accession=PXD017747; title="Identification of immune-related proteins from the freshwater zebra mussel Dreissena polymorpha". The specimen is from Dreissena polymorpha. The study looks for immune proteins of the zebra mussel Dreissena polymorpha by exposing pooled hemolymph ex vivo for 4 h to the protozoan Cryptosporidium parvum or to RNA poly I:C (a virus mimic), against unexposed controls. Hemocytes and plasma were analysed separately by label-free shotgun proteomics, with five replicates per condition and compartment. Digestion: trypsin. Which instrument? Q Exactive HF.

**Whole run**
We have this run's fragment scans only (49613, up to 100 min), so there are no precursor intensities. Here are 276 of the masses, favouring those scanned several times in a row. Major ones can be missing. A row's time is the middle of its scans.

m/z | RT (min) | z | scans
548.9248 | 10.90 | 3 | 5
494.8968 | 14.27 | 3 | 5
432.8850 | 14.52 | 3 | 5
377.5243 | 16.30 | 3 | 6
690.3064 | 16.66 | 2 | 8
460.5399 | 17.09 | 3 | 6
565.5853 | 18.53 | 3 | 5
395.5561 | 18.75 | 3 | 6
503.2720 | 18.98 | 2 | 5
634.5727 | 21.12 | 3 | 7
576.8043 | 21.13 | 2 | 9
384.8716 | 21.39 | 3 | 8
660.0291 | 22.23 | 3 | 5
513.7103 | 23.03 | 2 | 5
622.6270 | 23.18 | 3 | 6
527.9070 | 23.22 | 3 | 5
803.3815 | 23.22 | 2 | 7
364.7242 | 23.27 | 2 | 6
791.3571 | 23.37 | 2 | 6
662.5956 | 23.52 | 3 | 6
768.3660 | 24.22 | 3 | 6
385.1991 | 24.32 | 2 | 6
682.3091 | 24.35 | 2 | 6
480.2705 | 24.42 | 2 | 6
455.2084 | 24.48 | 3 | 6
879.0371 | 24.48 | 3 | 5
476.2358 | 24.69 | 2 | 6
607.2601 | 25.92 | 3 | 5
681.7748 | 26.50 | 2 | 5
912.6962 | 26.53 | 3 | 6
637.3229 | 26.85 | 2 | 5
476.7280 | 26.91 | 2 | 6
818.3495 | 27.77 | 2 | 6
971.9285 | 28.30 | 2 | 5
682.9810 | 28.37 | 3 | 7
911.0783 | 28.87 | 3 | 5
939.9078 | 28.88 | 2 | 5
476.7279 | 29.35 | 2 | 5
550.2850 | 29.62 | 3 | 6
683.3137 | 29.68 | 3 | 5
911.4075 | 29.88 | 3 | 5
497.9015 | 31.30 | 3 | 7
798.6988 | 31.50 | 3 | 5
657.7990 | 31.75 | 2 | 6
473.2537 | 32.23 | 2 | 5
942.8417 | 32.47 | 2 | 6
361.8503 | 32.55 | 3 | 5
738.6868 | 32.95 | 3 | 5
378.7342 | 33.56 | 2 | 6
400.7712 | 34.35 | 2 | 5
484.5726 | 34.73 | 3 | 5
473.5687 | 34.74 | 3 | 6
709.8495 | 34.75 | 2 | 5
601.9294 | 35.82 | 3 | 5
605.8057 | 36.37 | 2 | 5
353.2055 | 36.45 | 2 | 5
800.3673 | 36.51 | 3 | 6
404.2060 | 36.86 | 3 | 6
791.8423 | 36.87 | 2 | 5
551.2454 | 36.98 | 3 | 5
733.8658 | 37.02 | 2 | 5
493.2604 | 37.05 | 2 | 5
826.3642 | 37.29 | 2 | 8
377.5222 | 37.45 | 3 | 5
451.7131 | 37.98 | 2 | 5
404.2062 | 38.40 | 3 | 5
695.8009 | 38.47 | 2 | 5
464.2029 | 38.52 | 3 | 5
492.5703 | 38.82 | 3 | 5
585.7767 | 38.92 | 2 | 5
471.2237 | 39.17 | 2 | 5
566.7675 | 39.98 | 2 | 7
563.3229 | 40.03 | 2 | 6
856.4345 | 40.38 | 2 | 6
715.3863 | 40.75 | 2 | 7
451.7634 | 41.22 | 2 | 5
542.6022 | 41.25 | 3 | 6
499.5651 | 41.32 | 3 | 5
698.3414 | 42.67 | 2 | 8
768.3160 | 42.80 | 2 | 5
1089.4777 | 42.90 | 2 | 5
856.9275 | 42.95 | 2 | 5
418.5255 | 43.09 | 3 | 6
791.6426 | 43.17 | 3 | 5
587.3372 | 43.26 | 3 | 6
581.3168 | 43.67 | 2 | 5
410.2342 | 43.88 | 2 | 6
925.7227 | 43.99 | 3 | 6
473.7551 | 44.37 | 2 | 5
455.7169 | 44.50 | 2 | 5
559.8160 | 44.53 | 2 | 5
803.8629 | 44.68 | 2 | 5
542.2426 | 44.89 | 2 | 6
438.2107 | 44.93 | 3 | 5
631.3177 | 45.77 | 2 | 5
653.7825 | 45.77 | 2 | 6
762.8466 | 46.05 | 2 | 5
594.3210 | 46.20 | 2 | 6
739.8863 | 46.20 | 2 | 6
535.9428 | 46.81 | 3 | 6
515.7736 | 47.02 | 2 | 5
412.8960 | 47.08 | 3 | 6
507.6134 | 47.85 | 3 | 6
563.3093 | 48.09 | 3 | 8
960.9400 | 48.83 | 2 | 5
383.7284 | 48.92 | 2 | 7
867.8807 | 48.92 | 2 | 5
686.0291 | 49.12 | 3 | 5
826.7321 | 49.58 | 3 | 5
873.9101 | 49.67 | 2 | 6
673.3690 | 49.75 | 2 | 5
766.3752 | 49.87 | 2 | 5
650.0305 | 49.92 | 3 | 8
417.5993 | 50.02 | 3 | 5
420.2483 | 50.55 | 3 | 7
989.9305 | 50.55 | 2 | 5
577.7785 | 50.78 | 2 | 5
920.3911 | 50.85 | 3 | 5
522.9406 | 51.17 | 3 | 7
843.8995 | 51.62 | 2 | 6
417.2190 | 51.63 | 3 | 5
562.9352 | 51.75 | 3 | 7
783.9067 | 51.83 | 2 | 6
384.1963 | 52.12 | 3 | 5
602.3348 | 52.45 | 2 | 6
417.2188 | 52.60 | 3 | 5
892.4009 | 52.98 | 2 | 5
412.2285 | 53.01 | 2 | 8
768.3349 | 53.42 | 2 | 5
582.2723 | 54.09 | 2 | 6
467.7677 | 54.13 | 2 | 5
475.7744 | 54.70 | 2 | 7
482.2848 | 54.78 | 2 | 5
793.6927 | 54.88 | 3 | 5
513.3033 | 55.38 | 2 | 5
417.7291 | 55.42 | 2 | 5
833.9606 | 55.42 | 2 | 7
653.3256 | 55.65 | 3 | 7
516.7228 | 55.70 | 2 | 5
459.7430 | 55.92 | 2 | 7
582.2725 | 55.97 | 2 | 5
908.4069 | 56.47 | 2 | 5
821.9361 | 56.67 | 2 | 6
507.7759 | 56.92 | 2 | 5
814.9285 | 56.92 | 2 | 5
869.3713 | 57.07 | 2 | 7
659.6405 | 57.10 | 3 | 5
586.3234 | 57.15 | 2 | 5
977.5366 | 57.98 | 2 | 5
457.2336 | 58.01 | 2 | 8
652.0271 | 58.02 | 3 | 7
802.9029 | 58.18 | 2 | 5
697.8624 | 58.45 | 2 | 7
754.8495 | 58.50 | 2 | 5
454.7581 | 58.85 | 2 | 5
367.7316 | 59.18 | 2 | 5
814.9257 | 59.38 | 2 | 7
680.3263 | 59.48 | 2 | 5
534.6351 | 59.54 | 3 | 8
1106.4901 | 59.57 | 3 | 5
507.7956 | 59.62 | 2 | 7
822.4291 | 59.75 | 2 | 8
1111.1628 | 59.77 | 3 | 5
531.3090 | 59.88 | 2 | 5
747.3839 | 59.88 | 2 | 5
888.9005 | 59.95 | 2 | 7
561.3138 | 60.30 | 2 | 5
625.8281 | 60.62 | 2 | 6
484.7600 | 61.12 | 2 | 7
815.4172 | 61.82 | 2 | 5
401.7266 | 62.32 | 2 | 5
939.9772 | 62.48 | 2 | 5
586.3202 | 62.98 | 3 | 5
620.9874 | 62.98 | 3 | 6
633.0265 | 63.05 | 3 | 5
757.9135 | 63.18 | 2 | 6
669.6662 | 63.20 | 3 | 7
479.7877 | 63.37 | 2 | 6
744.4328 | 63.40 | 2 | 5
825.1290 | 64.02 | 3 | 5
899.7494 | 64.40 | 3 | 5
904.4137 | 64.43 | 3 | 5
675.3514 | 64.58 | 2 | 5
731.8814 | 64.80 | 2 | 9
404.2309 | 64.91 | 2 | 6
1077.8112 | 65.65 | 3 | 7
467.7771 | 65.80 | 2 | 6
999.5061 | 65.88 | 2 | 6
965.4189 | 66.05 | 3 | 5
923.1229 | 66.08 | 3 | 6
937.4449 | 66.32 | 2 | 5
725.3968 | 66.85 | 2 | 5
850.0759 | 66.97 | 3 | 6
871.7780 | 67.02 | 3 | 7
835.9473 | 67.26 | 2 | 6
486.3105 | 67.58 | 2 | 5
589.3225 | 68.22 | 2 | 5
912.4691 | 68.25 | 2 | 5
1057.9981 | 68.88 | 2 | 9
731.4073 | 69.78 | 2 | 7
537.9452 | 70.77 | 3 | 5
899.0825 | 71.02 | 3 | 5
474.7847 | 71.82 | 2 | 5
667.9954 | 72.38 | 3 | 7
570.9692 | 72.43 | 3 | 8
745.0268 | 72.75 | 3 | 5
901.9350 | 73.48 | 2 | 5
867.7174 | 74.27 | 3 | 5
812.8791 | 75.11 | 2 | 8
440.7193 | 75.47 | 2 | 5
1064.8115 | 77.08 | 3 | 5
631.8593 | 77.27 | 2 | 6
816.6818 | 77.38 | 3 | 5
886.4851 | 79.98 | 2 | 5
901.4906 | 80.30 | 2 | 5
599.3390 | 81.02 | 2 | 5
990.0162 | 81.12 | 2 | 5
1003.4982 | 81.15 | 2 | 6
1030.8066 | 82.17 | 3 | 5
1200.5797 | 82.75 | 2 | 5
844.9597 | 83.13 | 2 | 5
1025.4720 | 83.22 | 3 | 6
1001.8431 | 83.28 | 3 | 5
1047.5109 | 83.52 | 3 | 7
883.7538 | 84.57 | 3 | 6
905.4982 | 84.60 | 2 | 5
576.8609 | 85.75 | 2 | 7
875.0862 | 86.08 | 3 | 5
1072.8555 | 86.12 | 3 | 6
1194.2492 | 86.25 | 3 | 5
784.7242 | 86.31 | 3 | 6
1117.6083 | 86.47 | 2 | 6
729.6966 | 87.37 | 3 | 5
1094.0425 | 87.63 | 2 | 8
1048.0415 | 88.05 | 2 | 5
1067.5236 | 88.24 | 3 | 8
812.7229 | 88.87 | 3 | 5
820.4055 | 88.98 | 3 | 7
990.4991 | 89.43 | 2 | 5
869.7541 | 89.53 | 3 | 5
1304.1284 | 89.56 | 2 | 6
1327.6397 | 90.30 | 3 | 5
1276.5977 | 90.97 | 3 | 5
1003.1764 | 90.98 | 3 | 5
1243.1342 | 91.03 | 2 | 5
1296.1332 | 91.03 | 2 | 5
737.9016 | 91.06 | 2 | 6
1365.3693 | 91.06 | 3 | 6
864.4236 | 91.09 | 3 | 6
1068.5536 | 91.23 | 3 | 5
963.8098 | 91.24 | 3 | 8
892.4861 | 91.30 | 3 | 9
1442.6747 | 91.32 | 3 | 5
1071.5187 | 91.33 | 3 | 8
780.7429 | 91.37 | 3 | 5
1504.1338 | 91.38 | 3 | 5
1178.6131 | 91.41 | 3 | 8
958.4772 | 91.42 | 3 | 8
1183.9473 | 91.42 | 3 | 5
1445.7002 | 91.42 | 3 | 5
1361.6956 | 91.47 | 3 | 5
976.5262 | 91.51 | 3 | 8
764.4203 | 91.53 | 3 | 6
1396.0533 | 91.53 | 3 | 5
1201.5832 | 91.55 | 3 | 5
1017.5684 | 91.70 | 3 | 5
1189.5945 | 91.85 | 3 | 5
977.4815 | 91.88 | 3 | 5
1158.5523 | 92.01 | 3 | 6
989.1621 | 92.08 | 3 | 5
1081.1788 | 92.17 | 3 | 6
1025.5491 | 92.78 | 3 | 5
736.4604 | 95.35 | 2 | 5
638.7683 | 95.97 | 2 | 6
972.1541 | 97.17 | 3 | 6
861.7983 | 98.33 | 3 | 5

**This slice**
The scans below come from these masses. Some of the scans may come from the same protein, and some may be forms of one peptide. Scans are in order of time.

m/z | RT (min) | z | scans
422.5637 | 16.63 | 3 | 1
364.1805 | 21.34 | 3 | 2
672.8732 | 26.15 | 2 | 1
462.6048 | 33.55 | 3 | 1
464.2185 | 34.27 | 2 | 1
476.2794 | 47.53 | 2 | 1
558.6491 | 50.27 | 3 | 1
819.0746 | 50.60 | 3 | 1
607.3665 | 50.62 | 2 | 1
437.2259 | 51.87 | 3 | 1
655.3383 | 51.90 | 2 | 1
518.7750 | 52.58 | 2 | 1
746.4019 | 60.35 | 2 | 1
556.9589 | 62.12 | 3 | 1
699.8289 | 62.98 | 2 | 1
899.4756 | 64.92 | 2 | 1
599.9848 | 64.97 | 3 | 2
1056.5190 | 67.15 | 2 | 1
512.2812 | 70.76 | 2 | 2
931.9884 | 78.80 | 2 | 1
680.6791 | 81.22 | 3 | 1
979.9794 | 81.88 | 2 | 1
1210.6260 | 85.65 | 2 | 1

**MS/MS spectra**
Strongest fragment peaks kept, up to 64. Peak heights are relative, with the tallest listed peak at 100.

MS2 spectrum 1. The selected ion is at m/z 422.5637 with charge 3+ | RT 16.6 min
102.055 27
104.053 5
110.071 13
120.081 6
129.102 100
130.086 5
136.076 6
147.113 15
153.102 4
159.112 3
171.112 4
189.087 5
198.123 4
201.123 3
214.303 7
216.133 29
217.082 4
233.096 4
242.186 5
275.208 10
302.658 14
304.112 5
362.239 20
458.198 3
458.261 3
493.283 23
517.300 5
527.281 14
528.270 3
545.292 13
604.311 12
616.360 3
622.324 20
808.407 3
Interpreted peaks: 147.11 y1 +K, 275.21 y2 +K, 362.24 y3 +S, 493.28 y4 +M, 622.32 y5 +E, 242.19 b2 +KL, 458.26 b4 +SE, 545.29 b5 +S, 129.10 y1-H2O, 130.09 y1-NH3, 604.31 y5-H2O, 302.66 y5-H2O++, 527.28 b5-H2O, 528.27 b5-NH3, 517.30 a5, 189.09 int. SE-CO, 198.12 int. SK-H2O, 201.12 int. LS, 216.13 int. SK, 217.08 int. SE, 304.11 int. SES, 102.06 imm E, 104.05 imm M
Possible identities: {"KLSESVEMSKK": "99%"}
From: VWFD domain-containing protein (DPMN_085264, A0A9D3YFR2)

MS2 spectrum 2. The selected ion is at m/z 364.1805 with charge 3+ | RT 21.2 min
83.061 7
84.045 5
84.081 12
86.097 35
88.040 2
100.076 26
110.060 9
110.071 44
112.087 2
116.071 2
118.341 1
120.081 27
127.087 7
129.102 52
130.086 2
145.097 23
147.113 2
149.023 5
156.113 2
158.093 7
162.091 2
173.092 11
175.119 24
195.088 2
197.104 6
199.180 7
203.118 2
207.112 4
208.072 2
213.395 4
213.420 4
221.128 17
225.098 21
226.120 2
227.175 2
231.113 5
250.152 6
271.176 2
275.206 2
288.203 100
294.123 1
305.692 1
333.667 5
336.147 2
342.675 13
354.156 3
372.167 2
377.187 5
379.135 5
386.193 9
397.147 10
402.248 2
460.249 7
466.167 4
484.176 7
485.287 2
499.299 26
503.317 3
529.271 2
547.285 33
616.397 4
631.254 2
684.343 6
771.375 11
Interpreted peaks: 175.12 y1 +R, 288.20 y2 +I, 460.25 y4 +GD, 547.29 y5 +S, 684.34 y6 +H, 342.68 y6++, 771.38 y7 +S, 386.19 y7++, 173.09 b2 +AT, 158.09 y1-NH3, 271.18 y2-NH3, 529.27 y5-H2O, 333.67 y6-H2O++, 377.19 y7-H2O++, 145.10 a2, 197.10 int. SH-CO, 225.10 int. SH, 354.16 int. FSH-H2O, 372.17 int. FSH, 397.15 int. HSGD, 86.10 imm L/I, 88.04 imm D, 110.07 imm H, 112.09 imm R-NH3, 120.08 imm F
Possible identities: {"ATFSHSGDIR": "99%"}
From: VWFD domain-containing protein (DPMN_085264, A0A9D3YFR2)

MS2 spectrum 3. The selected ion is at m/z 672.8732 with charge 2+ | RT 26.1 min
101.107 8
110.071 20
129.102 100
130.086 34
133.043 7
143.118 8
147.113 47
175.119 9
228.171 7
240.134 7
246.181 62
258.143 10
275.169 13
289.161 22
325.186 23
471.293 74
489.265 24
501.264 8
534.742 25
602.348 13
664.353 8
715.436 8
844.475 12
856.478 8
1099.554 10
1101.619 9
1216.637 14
Interpreted peaks: 147.11 y1 +K, 246.18 y2 +V, 489.27 y5 +GAD, 602.35 y6 +I, 715.44 y7 +I, 844.48 y8 +E, 1216.64 y11 +GEK[Carboxymethyl], 501.26 b4, 856.48 b7 +EII, 1099.55 b10 +GAD, 129.10 y1-H2O, 130.09 y1-NH3, 228.17 y2-H2O, 101.11 a1, 664.35 parent-NH3++
Possible identities: {"KGEK[Carboxymethyl]EIIGADVK": "65%"}
From: VWFD domain-containing protein (DPMN_085264, A0A9D3YFR2), if the peptide is right

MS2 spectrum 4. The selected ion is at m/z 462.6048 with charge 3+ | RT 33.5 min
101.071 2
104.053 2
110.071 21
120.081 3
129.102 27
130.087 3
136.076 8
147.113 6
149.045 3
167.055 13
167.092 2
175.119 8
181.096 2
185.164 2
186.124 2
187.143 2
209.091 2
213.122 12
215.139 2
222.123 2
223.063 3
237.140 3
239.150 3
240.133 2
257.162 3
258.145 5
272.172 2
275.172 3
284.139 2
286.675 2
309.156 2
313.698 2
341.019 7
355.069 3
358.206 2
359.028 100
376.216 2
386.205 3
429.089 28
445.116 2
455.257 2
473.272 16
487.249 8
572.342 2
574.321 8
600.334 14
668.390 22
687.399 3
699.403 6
Interpreted peaks: 147.11 y1 +K, 275.17 y2 +Q, 376.22 y3 +T, 473.27 y4 +P, 237.14 y4++, 574.32 y5 +T, 687.40 y6 +L, 358.21 b4, 487.25 b5 +E, 600.33 b6 +I, 699.40 b7 +V, 129.10 y1-H2O, 130.09 y1-NH3, 257.16 y2-H2O, 258.15 y2-NH3, 455.26 y4-H2O, 572.34 a6, 386.21 int. GKAE, 101.07 imm Q
Possible identities: {"TGKAEIVLTPTQK": "99%"}
From: VWFD domain-containing protein (DPMN_085264, A0A9D3YFR2)

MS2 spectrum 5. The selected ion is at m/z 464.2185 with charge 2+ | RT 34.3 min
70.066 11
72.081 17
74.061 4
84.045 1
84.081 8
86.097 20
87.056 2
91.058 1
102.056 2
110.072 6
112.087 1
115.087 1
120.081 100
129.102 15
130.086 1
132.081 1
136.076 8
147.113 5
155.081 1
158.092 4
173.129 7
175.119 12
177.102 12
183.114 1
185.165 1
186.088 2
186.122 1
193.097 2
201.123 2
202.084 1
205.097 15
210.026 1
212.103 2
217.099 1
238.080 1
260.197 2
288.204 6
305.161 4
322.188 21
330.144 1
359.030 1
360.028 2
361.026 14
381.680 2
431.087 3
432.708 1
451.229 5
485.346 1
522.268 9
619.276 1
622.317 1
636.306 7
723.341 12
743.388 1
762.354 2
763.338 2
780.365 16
Interpreted peaks: 175.12 y1 +R, 322.19 y2 +F, 451.23 y3 +E, 522.27 y4 +A, 636.31 y5 +N, 723.34 y6 +S, 780.37 y7 +G, 205.10 b2 +FG, 158.09 y1-NH3, 305.16 y2-NH3, 762.35 y7-H2O, 763.34 y7-NH3, 381.68 y7-H2O++, 177.10 a2, 186.09 int. NA, 202.08 int. SN, 84.05 imm E-H2O, 87.06 imm N, 102.06 imm E, 112.09 imm R-NH3, 120.08 imm F
Possible identities: {"FGSNAEFR": "99%"}
From: VWFD domain-containing protein (DPMN_085264, A0A9D3YFR2)

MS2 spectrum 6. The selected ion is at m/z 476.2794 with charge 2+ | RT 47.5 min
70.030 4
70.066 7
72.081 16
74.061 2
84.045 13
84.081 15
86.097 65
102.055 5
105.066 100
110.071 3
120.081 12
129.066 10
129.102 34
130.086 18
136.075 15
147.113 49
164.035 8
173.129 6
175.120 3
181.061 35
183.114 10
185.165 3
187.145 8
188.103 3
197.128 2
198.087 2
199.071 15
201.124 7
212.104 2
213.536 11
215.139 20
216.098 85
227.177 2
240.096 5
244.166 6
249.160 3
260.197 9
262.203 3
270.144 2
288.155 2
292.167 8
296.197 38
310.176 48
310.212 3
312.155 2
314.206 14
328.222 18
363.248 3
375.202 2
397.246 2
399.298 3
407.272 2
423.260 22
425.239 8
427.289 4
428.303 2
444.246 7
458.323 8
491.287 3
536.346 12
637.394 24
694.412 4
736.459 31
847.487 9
Interpreted peaks: 147.11 y1 +K, 310.18 y2 +Y, 423.26 y3 +L, 536.35 y4 +L, 637.39 y5 +T, 736.46 y6 +V, 216.10 b2 +SQ, 129.10 y1-H2O, 130.09 y1-NH3, 292.17 y2-H2O, 847.49 y7-NH3, 198.09 b2-H2O, 199.07 b2-NH3, 188.10 a2, 173.13 int. VT-CO, 183.11 int. VT-H2O, 187.15 int. TL-CO, 197.13 int. TL-H2O, 201.12 int. VT, 215.14 int. TL, 227.18 int. LL, 296.20 int. VTL-H2O, 310.21 int. TLL-H2O, 314.21 int. VTL, 328.22 int. TLL, 427.29 int. VTLL, 491.29 int. TLLY, 72.08 imm V, 74.06 imm T, 84.05 imm Q-NH3, 84.08 imm K-NH3, 86.10 imm L/I, 136.08 imm Y
Possible identities: {"SQVTLLYK": "99%"}
From: VWFD domain-containing protein (DPMN_085264, A0A9D3YFR2)

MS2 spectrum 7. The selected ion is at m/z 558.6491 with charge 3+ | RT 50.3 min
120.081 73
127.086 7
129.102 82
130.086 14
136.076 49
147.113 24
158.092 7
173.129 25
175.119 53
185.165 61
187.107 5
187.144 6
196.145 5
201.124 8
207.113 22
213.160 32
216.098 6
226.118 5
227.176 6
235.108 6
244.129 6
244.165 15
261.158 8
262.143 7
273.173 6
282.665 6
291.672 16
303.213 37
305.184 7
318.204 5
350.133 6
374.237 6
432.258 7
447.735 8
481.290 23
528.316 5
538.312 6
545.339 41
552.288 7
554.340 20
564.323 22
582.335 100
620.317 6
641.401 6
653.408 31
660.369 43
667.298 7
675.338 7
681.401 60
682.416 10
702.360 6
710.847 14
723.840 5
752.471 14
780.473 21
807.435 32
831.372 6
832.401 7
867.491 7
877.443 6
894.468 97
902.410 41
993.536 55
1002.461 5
Interpreted peaks: 175.12 y1 +R, 303.21 y2 +K, 432.26 y3 +E, 545.34 y4 +L, 273.17 y4++, 660.37 y5 +D, 807.44 y6 +F, 894.47 y7 +S, 447.74 y7++, 993.54 y8 +V, 481.29 b4, 582.34 b5 +T, 291.67 b5++, 681.40 b6 +V, 780.47 b7 +V, 867.49 b8 +S, 158.09 y1-NH3, 528.32 y4-NH3, 877.44 y7-NH3, 564.32 b5-H2O, 282.67 b5-H2O++, 554.34 a5, 653.41 a6, 173.13 int. TV-CO, 187.11 int. VS, 201.12 int. TV, 207.11 int. SF-CO, 216.10 int. NT, 235.11 int. SF, 350.13 int. SFD, 120.08 imm F
Possible identities: {"RPLNTVVSFDLEKR": "99%"}
From: VWFD domain-containing protein (DPMN_085264, A0A9D3YFR2)

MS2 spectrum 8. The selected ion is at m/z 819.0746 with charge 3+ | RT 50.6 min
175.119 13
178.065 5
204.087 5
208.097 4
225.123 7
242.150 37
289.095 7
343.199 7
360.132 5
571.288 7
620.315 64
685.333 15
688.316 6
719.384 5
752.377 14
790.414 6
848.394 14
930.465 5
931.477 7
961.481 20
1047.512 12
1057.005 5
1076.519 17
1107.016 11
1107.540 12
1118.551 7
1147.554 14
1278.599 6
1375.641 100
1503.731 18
Interpreted peaks: 175.12 y1 +R, 571.29 y5, 685.33 y6 +N, 848.39 y7 +Y, 961.48 y8 +L, 1076.52 y9 +D, 1147.55 y10 +A, 1278.60 y11 +M, 1375.64 y12 +P, 688.32 y12++, 1503.73 y13 +K, 752.38 y13++, 1107.02 y20++, 242.15 b2 +LQ, 343.20 b3 +T, 1047.51 y19-H2O++, 225.12 b2-NH3
Possible identities: {"LQTTSAYSVKPMADLYNSHTAR picked at isotope +1": "99%"}
From: VWFD domain-containing protein (DPMN_085264, A0A9D3YFR2)

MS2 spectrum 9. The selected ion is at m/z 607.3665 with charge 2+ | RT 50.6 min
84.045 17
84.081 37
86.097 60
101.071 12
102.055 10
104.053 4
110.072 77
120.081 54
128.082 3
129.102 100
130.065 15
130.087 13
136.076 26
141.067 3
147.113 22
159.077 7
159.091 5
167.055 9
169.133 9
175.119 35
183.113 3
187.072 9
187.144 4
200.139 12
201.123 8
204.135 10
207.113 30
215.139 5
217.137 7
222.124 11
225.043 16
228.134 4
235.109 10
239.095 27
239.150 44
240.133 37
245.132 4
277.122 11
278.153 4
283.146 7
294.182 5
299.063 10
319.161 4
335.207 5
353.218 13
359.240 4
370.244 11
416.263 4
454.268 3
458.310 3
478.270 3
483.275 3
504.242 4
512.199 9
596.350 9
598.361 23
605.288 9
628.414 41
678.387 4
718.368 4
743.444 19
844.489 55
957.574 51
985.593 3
Interpreted peaks: 175.12 y1 +R, 359.24 y3 +AL, 458.31 y4 +V, 628.41 y6 +GL, 743.44 y7 +D, 844.49 y8 +T, 957.57 y9 +I, 370.24 b3 +QKI, 239.15 b2-H2O, 240.13 b2-NH3, 353.22 b3-NH3, 454.27 b4-NH3, 101.07 a1, 598.36 parent-H2O++, 84.05 imm Q-NH3, 84.08 imm K-NH3, 86.10 imm L/I
Possible identities: {"QKITDGLVALR": "99%"}
From: VWFD domain-containing protein (DPMN_085264, A0A9D3YFR2)

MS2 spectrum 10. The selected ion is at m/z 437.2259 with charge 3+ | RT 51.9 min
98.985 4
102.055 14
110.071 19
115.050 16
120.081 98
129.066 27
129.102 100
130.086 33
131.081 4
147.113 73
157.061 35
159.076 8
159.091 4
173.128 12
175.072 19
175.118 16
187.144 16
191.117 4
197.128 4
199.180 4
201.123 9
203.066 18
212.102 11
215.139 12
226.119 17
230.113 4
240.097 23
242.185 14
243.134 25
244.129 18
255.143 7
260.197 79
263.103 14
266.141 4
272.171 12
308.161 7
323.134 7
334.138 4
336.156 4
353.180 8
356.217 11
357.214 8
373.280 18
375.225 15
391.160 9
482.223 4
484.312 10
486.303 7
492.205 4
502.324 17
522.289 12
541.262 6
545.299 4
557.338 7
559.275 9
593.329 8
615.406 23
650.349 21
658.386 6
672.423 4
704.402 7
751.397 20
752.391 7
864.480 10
Interpreted peaks: 147.11 y1 +K, 260.20 y2 +L, 375.23 y3 +D, 522.29 y4 +F, 593.33 y5 +A, 650.35 y6 +G, 751.40 y7 +T, 864.48 y8 +I, 203.07 b2 +SD, 559.28 b5 +DKI, 129.10 y1-H2O, 130.09 y1-NH3, 242.19 y2-H2O, 357.21 y3-H2O, 545.30 y10-H2O++, 541.26 b5-H2O, 175.07 a2, 129.07 int. GA, 131.08 int. TG-CO, 159.08 int. TG, 187.14 int. IT-CO, 197.13 int. IT-H2O, 212.10 int. TGA-H2O, 215.14 int. IT, 230.11 int. TGA, 244.13 int. DK, 263.10 int. FD, 334.14 int. AFD, 391.16 int. GAFD, 120.08 imm F
Possible identities: {"SDDKITGAFDLK": "99%"}
From: VWFD domain-containing protein (DPMN_085264, A0A9D3YFR2)

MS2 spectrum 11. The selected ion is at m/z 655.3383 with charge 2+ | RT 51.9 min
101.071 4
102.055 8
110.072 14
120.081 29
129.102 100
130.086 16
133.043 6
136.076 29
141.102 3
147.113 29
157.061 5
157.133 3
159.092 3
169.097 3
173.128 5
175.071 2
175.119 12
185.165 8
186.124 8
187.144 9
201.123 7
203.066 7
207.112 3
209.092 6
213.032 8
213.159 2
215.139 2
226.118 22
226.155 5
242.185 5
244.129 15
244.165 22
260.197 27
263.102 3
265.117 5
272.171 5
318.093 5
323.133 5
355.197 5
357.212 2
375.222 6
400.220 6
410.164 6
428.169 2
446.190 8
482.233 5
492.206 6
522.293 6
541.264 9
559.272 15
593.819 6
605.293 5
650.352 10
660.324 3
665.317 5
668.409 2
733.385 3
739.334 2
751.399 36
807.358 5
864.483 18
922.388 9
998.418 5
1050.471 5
Same neutral mass as scan 10, in a different charge state and at about the same time. The peaks in common include that scan's b5, y1, y2, y3, y4, y6, y7 and y8.
Interpreted peaks: 147.11 y1 +K, 260.20 y2 +L, 375.22 y3 +D, 522.29 y4 +F, 650.35 y6 +GA, 751.40 y7 +T, 864.48 y8 +I, 203.07 b2 +SD, 318.09 b3 +D, 446.19 b4 +K, 559.27 b5 +I, 660.32 b6 +T, 1050.47 b10, 129.10 y1-H2O, 130.09 y1-NH3, 242.19 y2-H2O, 357.21 y3-H2O, 733.39 y7-H2O, 541.26 b5-H2O, 175.07 a2, 120.08 imm F
Possible identities: {"SDDKITGAFDLK": "99%"}
From: VWFD domain-containing protein (DPMN_085264, A0A9D3YFR2)

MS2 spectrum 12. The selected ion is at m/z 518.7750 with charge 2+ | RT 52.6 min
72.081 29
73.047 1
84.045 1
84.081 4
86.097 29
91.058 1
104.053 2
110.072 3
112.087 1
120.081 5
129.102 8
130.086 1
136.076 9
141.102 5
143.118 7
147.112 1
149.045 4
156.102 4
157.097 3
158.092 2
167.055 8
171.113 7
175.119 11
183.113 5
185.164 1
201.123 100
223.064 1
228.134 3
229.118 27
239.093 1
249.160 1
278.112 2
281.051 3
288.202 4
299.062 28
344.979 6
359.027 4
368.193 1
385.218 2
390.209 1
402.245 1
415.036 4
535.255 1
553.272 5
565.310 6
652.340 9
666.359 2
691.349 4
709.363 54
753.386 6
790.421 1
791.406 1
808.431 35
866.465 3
Interpreted peaks: 175.12 y1 +R, 288.20 y2 +I, 402.25 y3 +N, 565.31 y4 +Y, 652.34 y5 +S, 709.36 y6 +G, 808.43 y7 +V, 229.12 b2 +DI, 158.09 y1-NH3, 385.22 y3-NH3, 691.35 y6-H2O, 790.42 y7-H2O, 791.41 y7-NH3, 201.12 a2, 129.10 int. VG-CO, 157.10 int. VG, 228.13 int. NI, 278.11 int. YN, 72.08 imm V, 86.10 imm L/I, 112.09 imm R-NH3, 136.08 imm Y
Possible identities: {"DIVGSYNIR": "99%"}
From: VWFD domain-containing protein (DPMN_085264, A0A9D3YFR2)

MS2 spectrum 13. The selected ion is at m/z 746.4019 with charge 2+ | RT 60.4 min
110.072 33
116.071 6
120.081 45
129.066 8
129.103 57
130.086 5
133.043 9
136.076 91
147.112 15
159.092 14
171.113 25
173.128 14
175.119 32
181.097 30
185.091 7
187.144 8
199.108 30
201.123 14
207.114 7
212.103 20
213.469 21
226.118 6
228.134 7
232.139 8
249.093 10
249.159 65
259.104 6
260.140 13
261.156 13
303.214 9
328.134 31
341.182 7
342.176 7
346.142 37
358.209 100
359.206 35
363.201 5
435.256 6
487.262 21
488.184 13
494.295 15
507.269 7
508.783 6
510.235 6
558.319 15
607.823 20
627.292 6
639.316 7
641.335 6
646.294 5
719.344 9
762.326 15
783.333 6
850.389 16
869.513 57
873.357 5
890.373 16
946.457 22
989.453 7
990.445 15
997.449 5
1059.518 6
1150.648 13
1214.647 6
Interpreted peaks: 147.11 y1 +K, 261.16 y2 +N, 358.21 y3 +P, 558.32 y5 +SI, 869.51 y8 +PTI, 435.26 y8++, 508.78 y9++ +M[Oxidation], 1214.65 y11 +PT, 607.82 y11++, 719.34 b6, 129.10 y1-H2O, 130.09 y1-NH3, 341.18 y3-NH3, 1150.65 y11-CH4SO, 249.16 a2, 328.13 int. PTM[Oxidation]-H2O, 346.14 int. PTM[Oxidation], 136.08 imm Y
Possible identities: {"YIPTM[Oxidation]PTISIPNK picked at isotope +1": "99%"}
From: VWFD domain-containing protein (DPMN_085264, A0A9D3YFR2)

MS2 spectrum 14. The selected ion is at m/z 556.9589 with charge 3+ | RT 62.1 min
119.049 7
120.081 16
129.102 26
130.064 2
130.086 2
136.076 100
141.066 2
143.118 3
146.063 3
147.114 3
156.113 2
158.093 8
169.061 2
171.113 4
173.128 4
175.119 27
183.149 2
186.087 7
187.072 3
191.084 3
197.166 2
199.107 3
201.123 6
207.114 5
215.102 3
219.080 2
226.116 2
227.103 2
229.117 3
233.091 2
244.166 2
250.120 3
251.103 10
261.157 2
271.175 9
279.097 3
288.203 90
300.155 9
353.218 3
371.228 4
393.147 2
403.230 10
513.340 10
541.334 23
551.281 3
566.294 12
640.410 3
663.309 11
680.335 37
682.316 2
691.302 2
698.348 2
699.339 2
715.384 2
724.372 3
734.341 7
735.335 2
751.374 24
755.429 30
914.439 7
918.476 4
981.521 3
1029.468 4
Interpreted peaks: 175.12 y1 +R, 288.20 y2 +L, 403.23 y3 +D, 566.29 y4 +Y, 680.34 y5 +N, 751.37 y6 +A, 914.44 y7 +Y, 1029.47 y8 +D, 371.23 b3 +KIE, 541.33 b5 +GI, 271.18 b5++, 640.41 b6 +V, 755.43 b7 +D, 158.09 y1-NH3, 663.31 y5-NH3, 734.34 y6-NH3, 353.22 b3-H2O, 513.34 a5, 551.28 parent-NH3+++, 143.12 int. GI-CO, 169.06 int. EG-H2O, 171.11 int. GI, 186.09 int. AN, 187.07 int. EG, 201.12 int. DL-CO, 215.10 int. VD, 229.12 int. DL, 251.10 int. DY-CO, 279.10 int. DY, 300.16 int. IEG, 136.08 imm Y
Possible identities: {"KIEGIVDYANYDLR": "99%"}
From: VWFD domain-containing protein (DPMN_085264, A0A9D3YFR2)

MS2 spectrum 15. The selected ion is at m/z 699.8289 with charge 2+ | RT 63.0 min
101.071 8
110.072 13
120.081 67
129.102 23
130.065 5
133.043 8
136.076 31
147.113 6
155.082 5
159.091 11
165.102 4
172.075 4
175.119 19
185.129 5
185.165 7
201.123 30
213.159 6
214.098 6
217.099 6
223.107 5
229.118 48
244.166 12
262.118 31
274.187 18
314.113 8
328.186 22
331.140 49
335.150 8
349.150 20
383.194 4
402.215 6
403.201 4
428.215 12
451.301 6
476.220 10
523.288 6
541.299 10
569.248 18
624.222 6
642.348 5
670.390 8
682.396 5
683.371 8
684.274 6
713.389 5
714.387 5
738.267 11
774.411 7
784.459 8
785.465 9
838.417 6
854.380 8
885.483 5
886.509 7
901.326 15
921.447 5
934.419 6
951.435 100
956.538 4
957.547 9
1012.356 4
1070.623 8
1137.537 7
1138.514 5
Interpreted peaks: 175.12 y1 +R, 569.25 y4 +C[Carbamidomethyl]SF, 684.27 y5 +D, 854.38 y7 +GI, 951.44 y8 +P, 476.22 y8++, 1137.54 y10 +SV, 262.12 b2 +FN, 349.15 b3 +S, 331.14 b3-H2O, 155.08 int. PG, 201.12 int. ID-CO, 229.12 int. ID, 383.19 int. PGID, 120.08 imm F, 133.04 imm C(cam)
Possible identities: {"FNSVPGIDC[Carbamidomethyl]SFR": "99%"}
From: VWFD domain-containing protein (DPMN_085264, A0A9D3YFR2)
Likely interfering peptide: KVSFELGC[Carbamidomethyl]FQYNC[Carbamidomethyl]EC[Carbamidomethyl]R/3 at m/z 699.64, with 335.15 y2, 624.22 y4, 738.27 y5, 901.33 y6, 921.45 b8

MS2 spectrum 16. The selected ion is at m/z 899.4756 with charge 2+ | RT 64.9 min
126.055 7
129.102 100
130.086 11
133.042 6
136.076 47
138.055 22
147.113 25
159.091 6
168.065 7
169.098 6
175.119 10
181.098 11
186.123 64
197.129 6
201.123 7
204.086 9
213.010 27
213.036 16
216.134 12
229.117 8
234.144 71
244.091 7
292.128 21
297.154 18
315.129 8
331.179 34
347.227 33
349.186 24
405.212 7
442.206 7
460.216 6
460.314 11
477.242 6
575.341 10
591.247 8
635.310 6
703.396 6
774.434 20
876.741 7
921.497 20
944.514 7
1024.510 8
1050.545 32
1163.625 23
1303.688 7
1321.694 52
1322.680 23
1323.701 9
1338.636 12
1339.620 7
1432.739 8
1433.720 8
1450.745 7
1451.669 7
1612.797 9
Interpreted peaks: 147.11 y1 +K, 234.14 y2 +S, 347.23 y3 +I, 460.31 y4 +I, 575.34 y5 +D, 703.40 y6 +Q, 774.43 y7 +A, 921.50 y8 +F, 1050.55 y9 +E, 1163.63 y10 +I, 1321.69 y12 +GT, 1612.80 y14 +YQ, 186.12 b2 +GK, 349.19 b3 +Y, 477.24 b4 +Q, 635.31 b6 +GT, 1024.51 b9 +IEF, 1338.64 b12 +AQD, 129.10 y1-H2O, 130.09 y1-NH3, 216.13 y2-H2O, 1303.69 y12-H2O, 1432.74 y13-NH3, 169.10 b2-NH3, 331.18 b3-H2O, 460.22 b4-NH3, 1433.72 b13-H2O, 201.12 int. IS, 229.12 int. DI, 244.09 int. QD, 292.13 int. YQ, 315.13 int. AQD, 136.08 imm Y
Possible identities: {"GKYQGTIEFAQDIISK": "99%"}
From: VWFD domain-containing protein (DPMN_085264, A0A9D3YFR2)

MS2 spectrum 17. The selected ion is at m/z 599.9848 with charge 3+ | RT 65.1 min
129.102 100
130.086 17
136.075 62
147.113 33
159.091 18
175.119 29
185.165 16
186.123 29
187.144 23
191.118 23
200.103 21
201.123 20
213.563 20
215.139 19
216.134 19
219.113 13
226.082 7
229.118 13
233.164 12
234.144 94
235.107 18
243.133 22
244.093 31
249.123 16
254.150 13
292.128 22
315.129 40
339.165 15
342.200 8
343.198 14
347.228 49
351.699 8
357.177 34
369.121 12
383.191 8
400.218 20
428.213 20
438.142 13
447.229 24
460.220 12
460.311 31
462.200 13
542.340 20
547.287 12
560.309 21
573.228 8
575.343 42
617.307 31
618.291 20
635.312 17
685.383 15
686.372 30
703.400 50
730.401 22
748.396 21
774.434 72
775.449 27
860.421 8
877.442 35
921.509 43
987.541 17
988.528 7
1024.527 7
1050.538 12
The same neutral mass as scan 16, at another charge and at about the same time. Shared peaks include that scan's y2, y3, y4, y5, y6, y7, y8 and y9.
Interpreted peaks: 147.11 y1 +K, 234.14 y2 +S, 347.23 y3 +I, 460.31 y4 +I, 575.34 y5 +D, 703.40 y6 +Q, 774.43 y7 +A, 921.51 y8 +F, 1050.54 y9 +E, 186.12 b2 +GK, 635.31 b6, 748.40 b7 +I, 877.44 b8 +E, 129.10 y1-H2O, 130.09 y1-NH3, 216.13 y2-H2O, 685.38 y6-H2O, 686.37 y6-NH3, 343.20 y6-H2O++, 460.22 b4-NH3, 617.31 b6-H2O, 618.29 b6-NH3, 860.42 b8-NH3, 187.14 int. TI-CO, 191.12 int. FA-CO, 200.10 int. AQ, 201.12 int. IS, 215.14 int. TI, 219.11 int. FA, 229.12 int. DI, 243.13 int. IE, 244.09 int. QD, 292.13 int. YQ, 315.13 int. AQD, 342.20 int. DII, 357.18 int. QDI, 400.22 int. QGTI, 428.21 int. AQDI, 462.20 int. FAQD, 136.08 imm Y
Possible identities: {"GKYQGTIEFAQDIISK": "99%"}
From: VWFD domain-containing protein (DPMN_085264, A0A9D3YFR2)

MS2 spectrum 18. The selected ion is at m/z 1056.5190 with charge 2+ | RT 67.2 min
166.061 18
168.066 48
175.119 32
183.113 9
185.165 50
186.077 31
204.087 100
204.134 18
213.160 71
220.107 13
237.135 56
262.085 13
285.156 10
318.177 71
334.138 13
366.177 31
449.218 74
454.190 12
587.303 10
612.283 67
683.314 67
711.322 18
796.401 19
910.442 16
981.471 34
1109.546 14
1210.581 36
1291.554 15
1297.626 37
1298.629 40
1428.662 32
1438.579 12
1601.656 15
Interpreted peaks: 204.13 y2 +GK, 318.18 y3 +N, 449.22 y4 +M, 612.28 y5 +Y, 683.31 y6 +A, 796.40 y7 +I, 910.44 y8 +N, 981.47 y9 +A, 1109.55 y10 +Q, 1210.58 y11 +T, 1297.63 y12 +S, 1428.66 y13 +M, 213.16 b2 +LV, 1298.63 b13-NH3, 185.17 a2, 285.16 int. LGN
Possible identities: {"LVLGNGEMSTQANIAYMNGK picked at isotope +1": "95%"}
From: VWFD domain-containing protein (DPMN_085264, A0A9D3YFR2)

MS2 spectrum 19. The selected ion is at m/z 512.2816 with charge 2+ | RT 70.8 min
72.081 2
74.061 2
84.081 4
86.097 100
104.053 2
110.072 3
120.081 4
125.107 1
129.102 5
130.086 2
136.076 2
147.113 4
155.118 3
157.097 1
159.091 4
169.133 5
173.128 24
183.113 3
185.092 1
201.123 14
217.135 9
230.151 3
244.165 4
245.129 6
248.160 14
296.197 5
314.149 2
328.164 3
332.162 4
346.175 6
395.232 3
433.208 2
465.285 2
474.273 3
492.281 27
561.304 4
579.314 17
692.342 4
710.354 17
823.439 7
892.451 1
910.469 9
Interpreted peaks: 147.11 y1 +K, 248.16 y2 +T, 395.23 y3 +F, 492.28 y4 +P, 579.31 y5 +S, 710.35 y6 +M, 823.44 y7 +I, 910.47 y8 +S, 201.12 b2 +LS, 129.10 y1-H2O, 130.09 y1-NH3, 230.15 y2-H2O, 474.27 y4-H2O, 561.30 y5-H2O, 692.34 y6-H2O, 892.45 y8-H2O, 183.11 b2-H2O, 296.20 b3-H2O, 173.13 a2, 157.10 int. SP-CO, 185.09 int. SP, 217.14 int. IM-CO, 245.13 int. IM, 328.16 int. PFT-H2O, 332.16 int. SIM, 346.18 int. PFT, 433.21 int. SPFT, 74.06 imm T, 84.08 imm K-NH3, 86.10 imm L/I, 104.05 imm M, 120.08 imm F
Possible identities: {"LSIMSPFTK": "99%"}
From: VWFD domain-containing protein (DPMN_085264, A0A9D3YFR2)

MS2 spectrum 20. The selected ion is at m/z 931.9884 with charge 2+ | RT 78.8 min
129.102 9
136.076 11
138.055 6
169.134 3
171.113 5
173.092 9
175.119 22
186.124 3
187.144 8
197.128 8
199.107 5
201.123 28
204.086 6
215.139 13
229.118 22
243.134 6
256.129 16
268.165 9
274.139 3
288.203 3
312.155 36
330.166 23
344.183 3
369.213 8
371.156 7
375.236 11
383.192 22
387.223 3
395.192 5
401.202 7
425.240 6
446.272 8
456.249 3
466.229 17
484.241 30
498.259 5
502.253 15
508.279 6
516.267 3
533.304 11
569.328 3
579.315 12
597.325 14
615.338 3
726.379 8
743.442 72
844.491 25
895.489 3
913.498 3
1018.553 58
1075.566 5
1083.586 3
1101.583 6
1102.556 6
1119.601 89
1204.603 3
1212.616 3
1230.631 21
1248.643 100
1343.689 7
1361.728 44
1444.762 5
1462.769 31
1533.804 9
Interpreted peaks: 743.44 y7, 844.49 y8 +T, 1018.55 y10 +SS, 1119.60 y11 +T, 1248.64 y12 +E, 1361.73 y13 +L, 1462.77 y14 +T, 1533.80 y15 +A, 229.12 b2 +DL, 330.17 b3 +T, 401.20 b4 +A, 502.25 b5 +T, 615.34 b6 +L, 129.10 y1-H2O, 516.27 y5-NH3, 913.50 y9-H2O, 1101.58 y11-H2O, 1102.56 y11-NH3, 1230.63 y12-H2O, 1343.69 y13-H2O, 1444.76 y14-H2O, 312.16 b3-H2O, 383.19 b4-H2O, 484.24 b5-H2O, 597.33 b6-H2O, 726.38 b7-H2O, 201.12 a2, 171.11 int. TP-CO, 173.09 int. TA, 187.14 int. LT-CO, 197.13 int. LT-H2O, 199.11 int. TP, 215.14 int. LT, 243.13 int. LE, 256.13 int. TAT-H2O, 274.14 int. TAT, 344.18 int. TLE, 369.21 int. PISA, 387.22 int. LTAT
Possible identities: {"DLTATLETSSTPISAS[Formyl]LK": "75%", "DLTATLETSSTPIS[Formyl]ASLK": "10%"}
From: VWFD domain-containing protein (DPMN_085264, A0A9D3YFR2)

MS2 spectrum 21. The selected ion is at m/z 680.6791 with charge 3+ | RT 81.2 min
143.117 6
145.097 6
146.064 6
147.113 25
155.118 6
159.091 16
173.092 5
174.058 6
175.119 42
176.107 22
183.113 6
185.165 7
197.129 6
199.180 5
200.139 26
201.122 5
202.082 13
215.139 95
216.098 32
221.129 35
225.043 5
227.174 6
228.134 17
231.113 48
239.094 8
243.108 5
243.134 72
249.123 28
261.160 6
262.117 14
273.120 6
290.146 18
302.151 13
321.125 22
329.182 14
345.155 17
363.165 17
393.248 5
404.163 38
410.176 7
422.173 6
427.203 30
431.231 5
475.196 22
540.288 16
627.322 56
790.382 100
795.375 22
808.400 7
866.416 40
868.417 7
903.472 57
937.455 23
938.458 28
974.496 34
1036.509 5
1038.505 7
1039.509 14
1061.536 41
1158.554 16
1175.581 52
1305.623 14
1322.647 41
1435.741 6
Interpreted peaks: 175.12 y1 +R, 290.15 y2 +D, 427.20 y3 +H, 540.29 y4 +I, 627.32 y5 +S, 790.38 y6 +Y, 903.47 y7 +I, 974.50 y8 +A, 1061.54 y9 +S, 1175.58 y10 +N, 1322.65 y11 +F, 1435.74 y12 +L, 243.13 b2 +IE, 273.12 y2-NH3, 410.18 y3-NH3, 1158.55 y10-NH3, 1305.62 y11-NH3, 215.14 a2, 183.11 int. SI-H2O, 200.14 int. NL-CO, 201.12 int. SI, 202.08 int. NS, 216.10 int. TN, 221.13 int. FT-CO, 228.13 int. NL, 231.11 int. FT-H2O, 249.12 int. FT, 261.16 int. LF, 262.12 int. FN, 329.18 int. TNL, 345.16 int. FTN-H2O, 363.17 int. FTN
Possible identities: {"IEFTNLFNSAIYSIHDR": "99%"}
From: VWFD domain-containing protein (DPMN_085264, A0A9D3YFR2)

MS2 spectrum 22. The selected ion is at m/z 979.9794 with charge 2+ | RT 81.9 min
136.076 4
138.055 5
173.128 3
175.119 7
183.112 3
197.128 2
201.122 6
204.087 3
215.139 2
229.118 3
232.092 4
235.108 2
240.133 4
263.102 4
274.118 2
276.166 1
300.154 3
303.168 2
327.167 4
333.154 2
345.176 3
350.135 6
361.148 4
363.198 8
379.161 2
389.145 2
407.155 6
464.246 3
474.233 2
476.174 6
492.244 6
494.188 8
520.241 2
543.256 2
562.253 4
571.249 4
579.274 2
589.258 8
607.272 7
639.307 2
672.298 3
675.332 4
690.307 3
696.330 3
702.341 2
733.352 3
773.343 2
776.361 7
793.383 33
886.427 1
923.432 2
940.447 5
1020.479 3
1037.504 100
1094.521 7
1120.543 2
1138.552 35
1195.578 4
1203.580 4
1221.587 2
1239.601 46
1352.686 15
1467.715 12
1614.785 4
Interpreted peaks: 175.12 y1 +R, 276.17 y2 +T, 363.20 y3 +S, 639.31 y5 +FE, 696.33 y6 +G, 793.38 y7 +P, 940.45 y8 +F, 1037.50 y9 +P, 1138.55 y10 +T, 1239.60 y11 +T, 1352.69 y12 +L, 1614.79 y14 +FD, 923.43 y17++ +SGS, 201.12 b2 +LS, 345.18 b4 +GS, 492.24 b5 +F, 607.27 b6 +D, 1467.72 b14, 776.36 y7-NH3, 1020.48 y9-NH3, 1120.54 y10-H2O, 1221.59 y11-H2O, 183.11 b2-H2O, 240.13 b3-H2O, 327.17 b4-H2O, 474.23 b5-H2O, 589.26 b6-H2O, 702.34 b7-H2O, 173.13 a2, 464.25 a5, 579.27 a6, 197.13 int. LT-H2O, 215.14 int. LT, 229.12 int. DL, 232.09 int. SGS, 235.11 int. SF, 263.10 int. FD, 300.15 int. TTP, 350.14 int. SFD, 379.16 int. SGSF, 407.16 int. GSFD
Possible identities: {"LSGSFDLTTPFPGFESTR": "99%"}
From: VWFD domain-containing protein (DPMN_085264, A0A9D3YFR2)

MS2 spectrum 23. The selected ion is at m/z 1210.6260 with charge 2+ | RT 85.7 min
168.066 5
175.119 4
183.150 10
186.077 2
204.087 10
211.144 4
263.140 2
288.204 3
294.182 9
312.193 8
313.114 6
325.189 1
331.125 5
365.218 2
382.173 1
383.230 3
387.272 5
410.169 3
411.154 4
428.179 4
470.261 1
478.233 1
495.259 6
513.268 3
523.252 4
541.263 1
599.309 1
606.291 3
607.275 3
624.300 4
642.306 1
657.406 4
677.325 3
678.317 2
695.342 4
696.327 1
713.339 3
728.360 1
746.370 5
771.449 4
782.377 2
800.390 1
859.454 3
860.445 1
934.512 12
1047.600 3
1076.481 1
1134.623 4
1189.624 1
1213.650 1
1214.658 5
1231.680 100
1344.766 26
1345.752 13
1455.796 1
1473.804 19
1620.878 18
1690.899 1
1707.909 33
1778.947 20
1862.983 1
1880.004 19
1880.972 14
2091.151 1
Interpreted peaks: 175.12 y1 +R, 288.20 y2 +L, 387.27 y3 +V, 657.41 y6 +GNV, 771.45 y7 +N, 934.51 y8 +Y, 1047.60 y9 +L, 1134.62 y10 +S, 1231.68 y11 +P, 1344.77 y12 +L, 1473.80 y13 +E, 1620.88 y14 +F, 1707.91 y15 +S, 1778.95 y16 +A, 1880.00 y17 +T, 331.13 b3 +ESN, 428.18 b4 +P, 541.26 b5 +I, 642.31 b6 +T, 1214.66 y11-NH3, 1455.80 y13-H2O, 1862.98 y17-NH3, 313.11 b3-H2O, 410.17 b4-H2O, 411.15 b4-NH3, 523.25 b5-H2O, 624.30 b6-H2O, 695.34 b7-H2O, 696.33 b7-NH3, 513.27 a5, 183.15 int. PI-CO, 211.14 int. PI, 294.18 int. PIT-H2O, 312.19 int. PIT, 325.19 int. NPI, 383.23 int. PITA, 470.26 int. PITAS, 478.23 int. SLYN
Possible identities: {"ESNPITASFELPSLYNGNVVLR": "99%"}
From: VWFD domain-containing protein (DPMN_085264, A0A9D3YFR2)

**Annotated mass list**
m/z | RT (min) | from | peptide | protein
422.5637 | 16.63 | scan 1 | KLSESVEMSKK | VWFD domain-containing protein (A0A9D3YFR2)
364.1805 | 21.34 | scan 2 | ATFSHSGDIR | VWFD domain-containing protein (A0A9D3YFR2)
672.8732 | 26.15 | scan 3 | KGEK[Carboxymethyl]EIIGADVK (uncertain) | VWFD domain-containing protein (A0A9D3YFR2), if the peptide is right
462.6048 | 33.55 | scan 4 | TGKAEIVLTPTQK | VWFD domain-containing protein (A0A9D3YFR2)
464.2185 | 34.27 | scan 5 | FGSNAEFR | VWFD domain-containing protein (A0A9D3YFR2)
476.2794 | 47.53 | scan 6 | SQVTLLYK | VWFD domain-containing protein (A0A9D3YFR2)
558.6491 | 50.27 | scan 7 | RPLNTVVSFDLEKR | VWFD domain-containing protein (A0A9D3YFR2)
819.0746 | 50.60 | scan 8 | LQTTSAYSVKPMADLYNSHTAR picked at isotope +1 | VWFD domain-containing protein (A0A9D3YFR2)
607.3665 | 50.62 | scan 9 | QKITDGLVALR | VWFD domain-containing protein (A0A9D3YFR2)
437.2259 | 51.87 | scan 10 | SDDKITGAFDLK | VWFD domain-containing protein (A0A9D3YFR2)
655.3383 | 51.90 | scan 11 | SDDKITGAFDLK | VWFD domain-containing protein (A0A9D3YFR2)
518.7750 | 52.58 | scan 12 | DIVGSYNIR | VWFD domain-containing protein (A0A9D3YFR2)
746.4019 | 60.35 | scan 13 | YIPTM[Oxidation]PTISIPNK picked at isotope +1 | VWFD domain-containing protein (A0A9D3YFR2)
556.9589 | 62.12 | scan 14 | KIEGIVDYANYDLR | VWFD domain-containing protein (A0A9D3YFR2)
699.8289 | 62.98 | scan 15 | FNSVPGIDC[Carbamidomethyl]SFR | VWFD domain-containing protein (A0A9D3YFR2)
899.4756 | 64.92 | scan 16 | GKYQGTIEFAQDIISK | VWFD domain-containing protein (A0A9D3YFR2)
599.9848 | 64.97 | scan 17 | GKYQGTIEFAQDIISK | VWFD domain-containing protein (A0A9D3YFR2)
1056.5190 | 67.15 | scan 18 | LVLGNGEMSTQANIAYMNGK picked at isotope +1 | VWFD domain-containing protein (A0A9D3YFR2)
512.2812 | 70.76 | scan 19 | LSIMSPFTK | VWFD domain-containing protein (A0A9D3YFR2)
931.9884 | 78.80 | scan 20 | DLTATLETSSTPISAS[Formyl]LK (site uncertain) | VWFD domain-containing protein (A0A9D3YFR2)
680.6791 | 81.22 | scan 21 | IEFTNLFNSAIYSIHDR | VWFD domain-containing protein (A0A9D3YFR2)
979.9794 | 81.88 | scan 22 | LSGSFDLTTPFPGFESTR | VWFD domain-containing protein (A0A9D3YFR2)
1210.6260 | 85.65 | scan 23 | ESNPITASFELPSLYNGNVVLR | VWFD domain-containing protein (A0A9D3YFR2)

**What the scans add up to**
- Scans 1, 2, 4, 5, 6, 7, 8, 9, 10, 11, 12, 13, 14, 15, 16, 17, 18, 19, 20, 21, 22 and 23: 20 peptides of VWFD domain-containing protein (DPMN_085264, A0A9D3YFR2). These scans cover residues 13-25, 559-568, 1065-1076, 1231-1248, 1359-1366, 1449-1470, 1830-1837, 2161-2174, 2176-2193, 2217-2234, 2251-2270, 2475-2490, 2681-2692, 2751-2764, 2804-2814, 2937-2947, 2956-2977, 3009-3025 and 3122-3134 of its 3303 residues. Scan 3 may belong here too.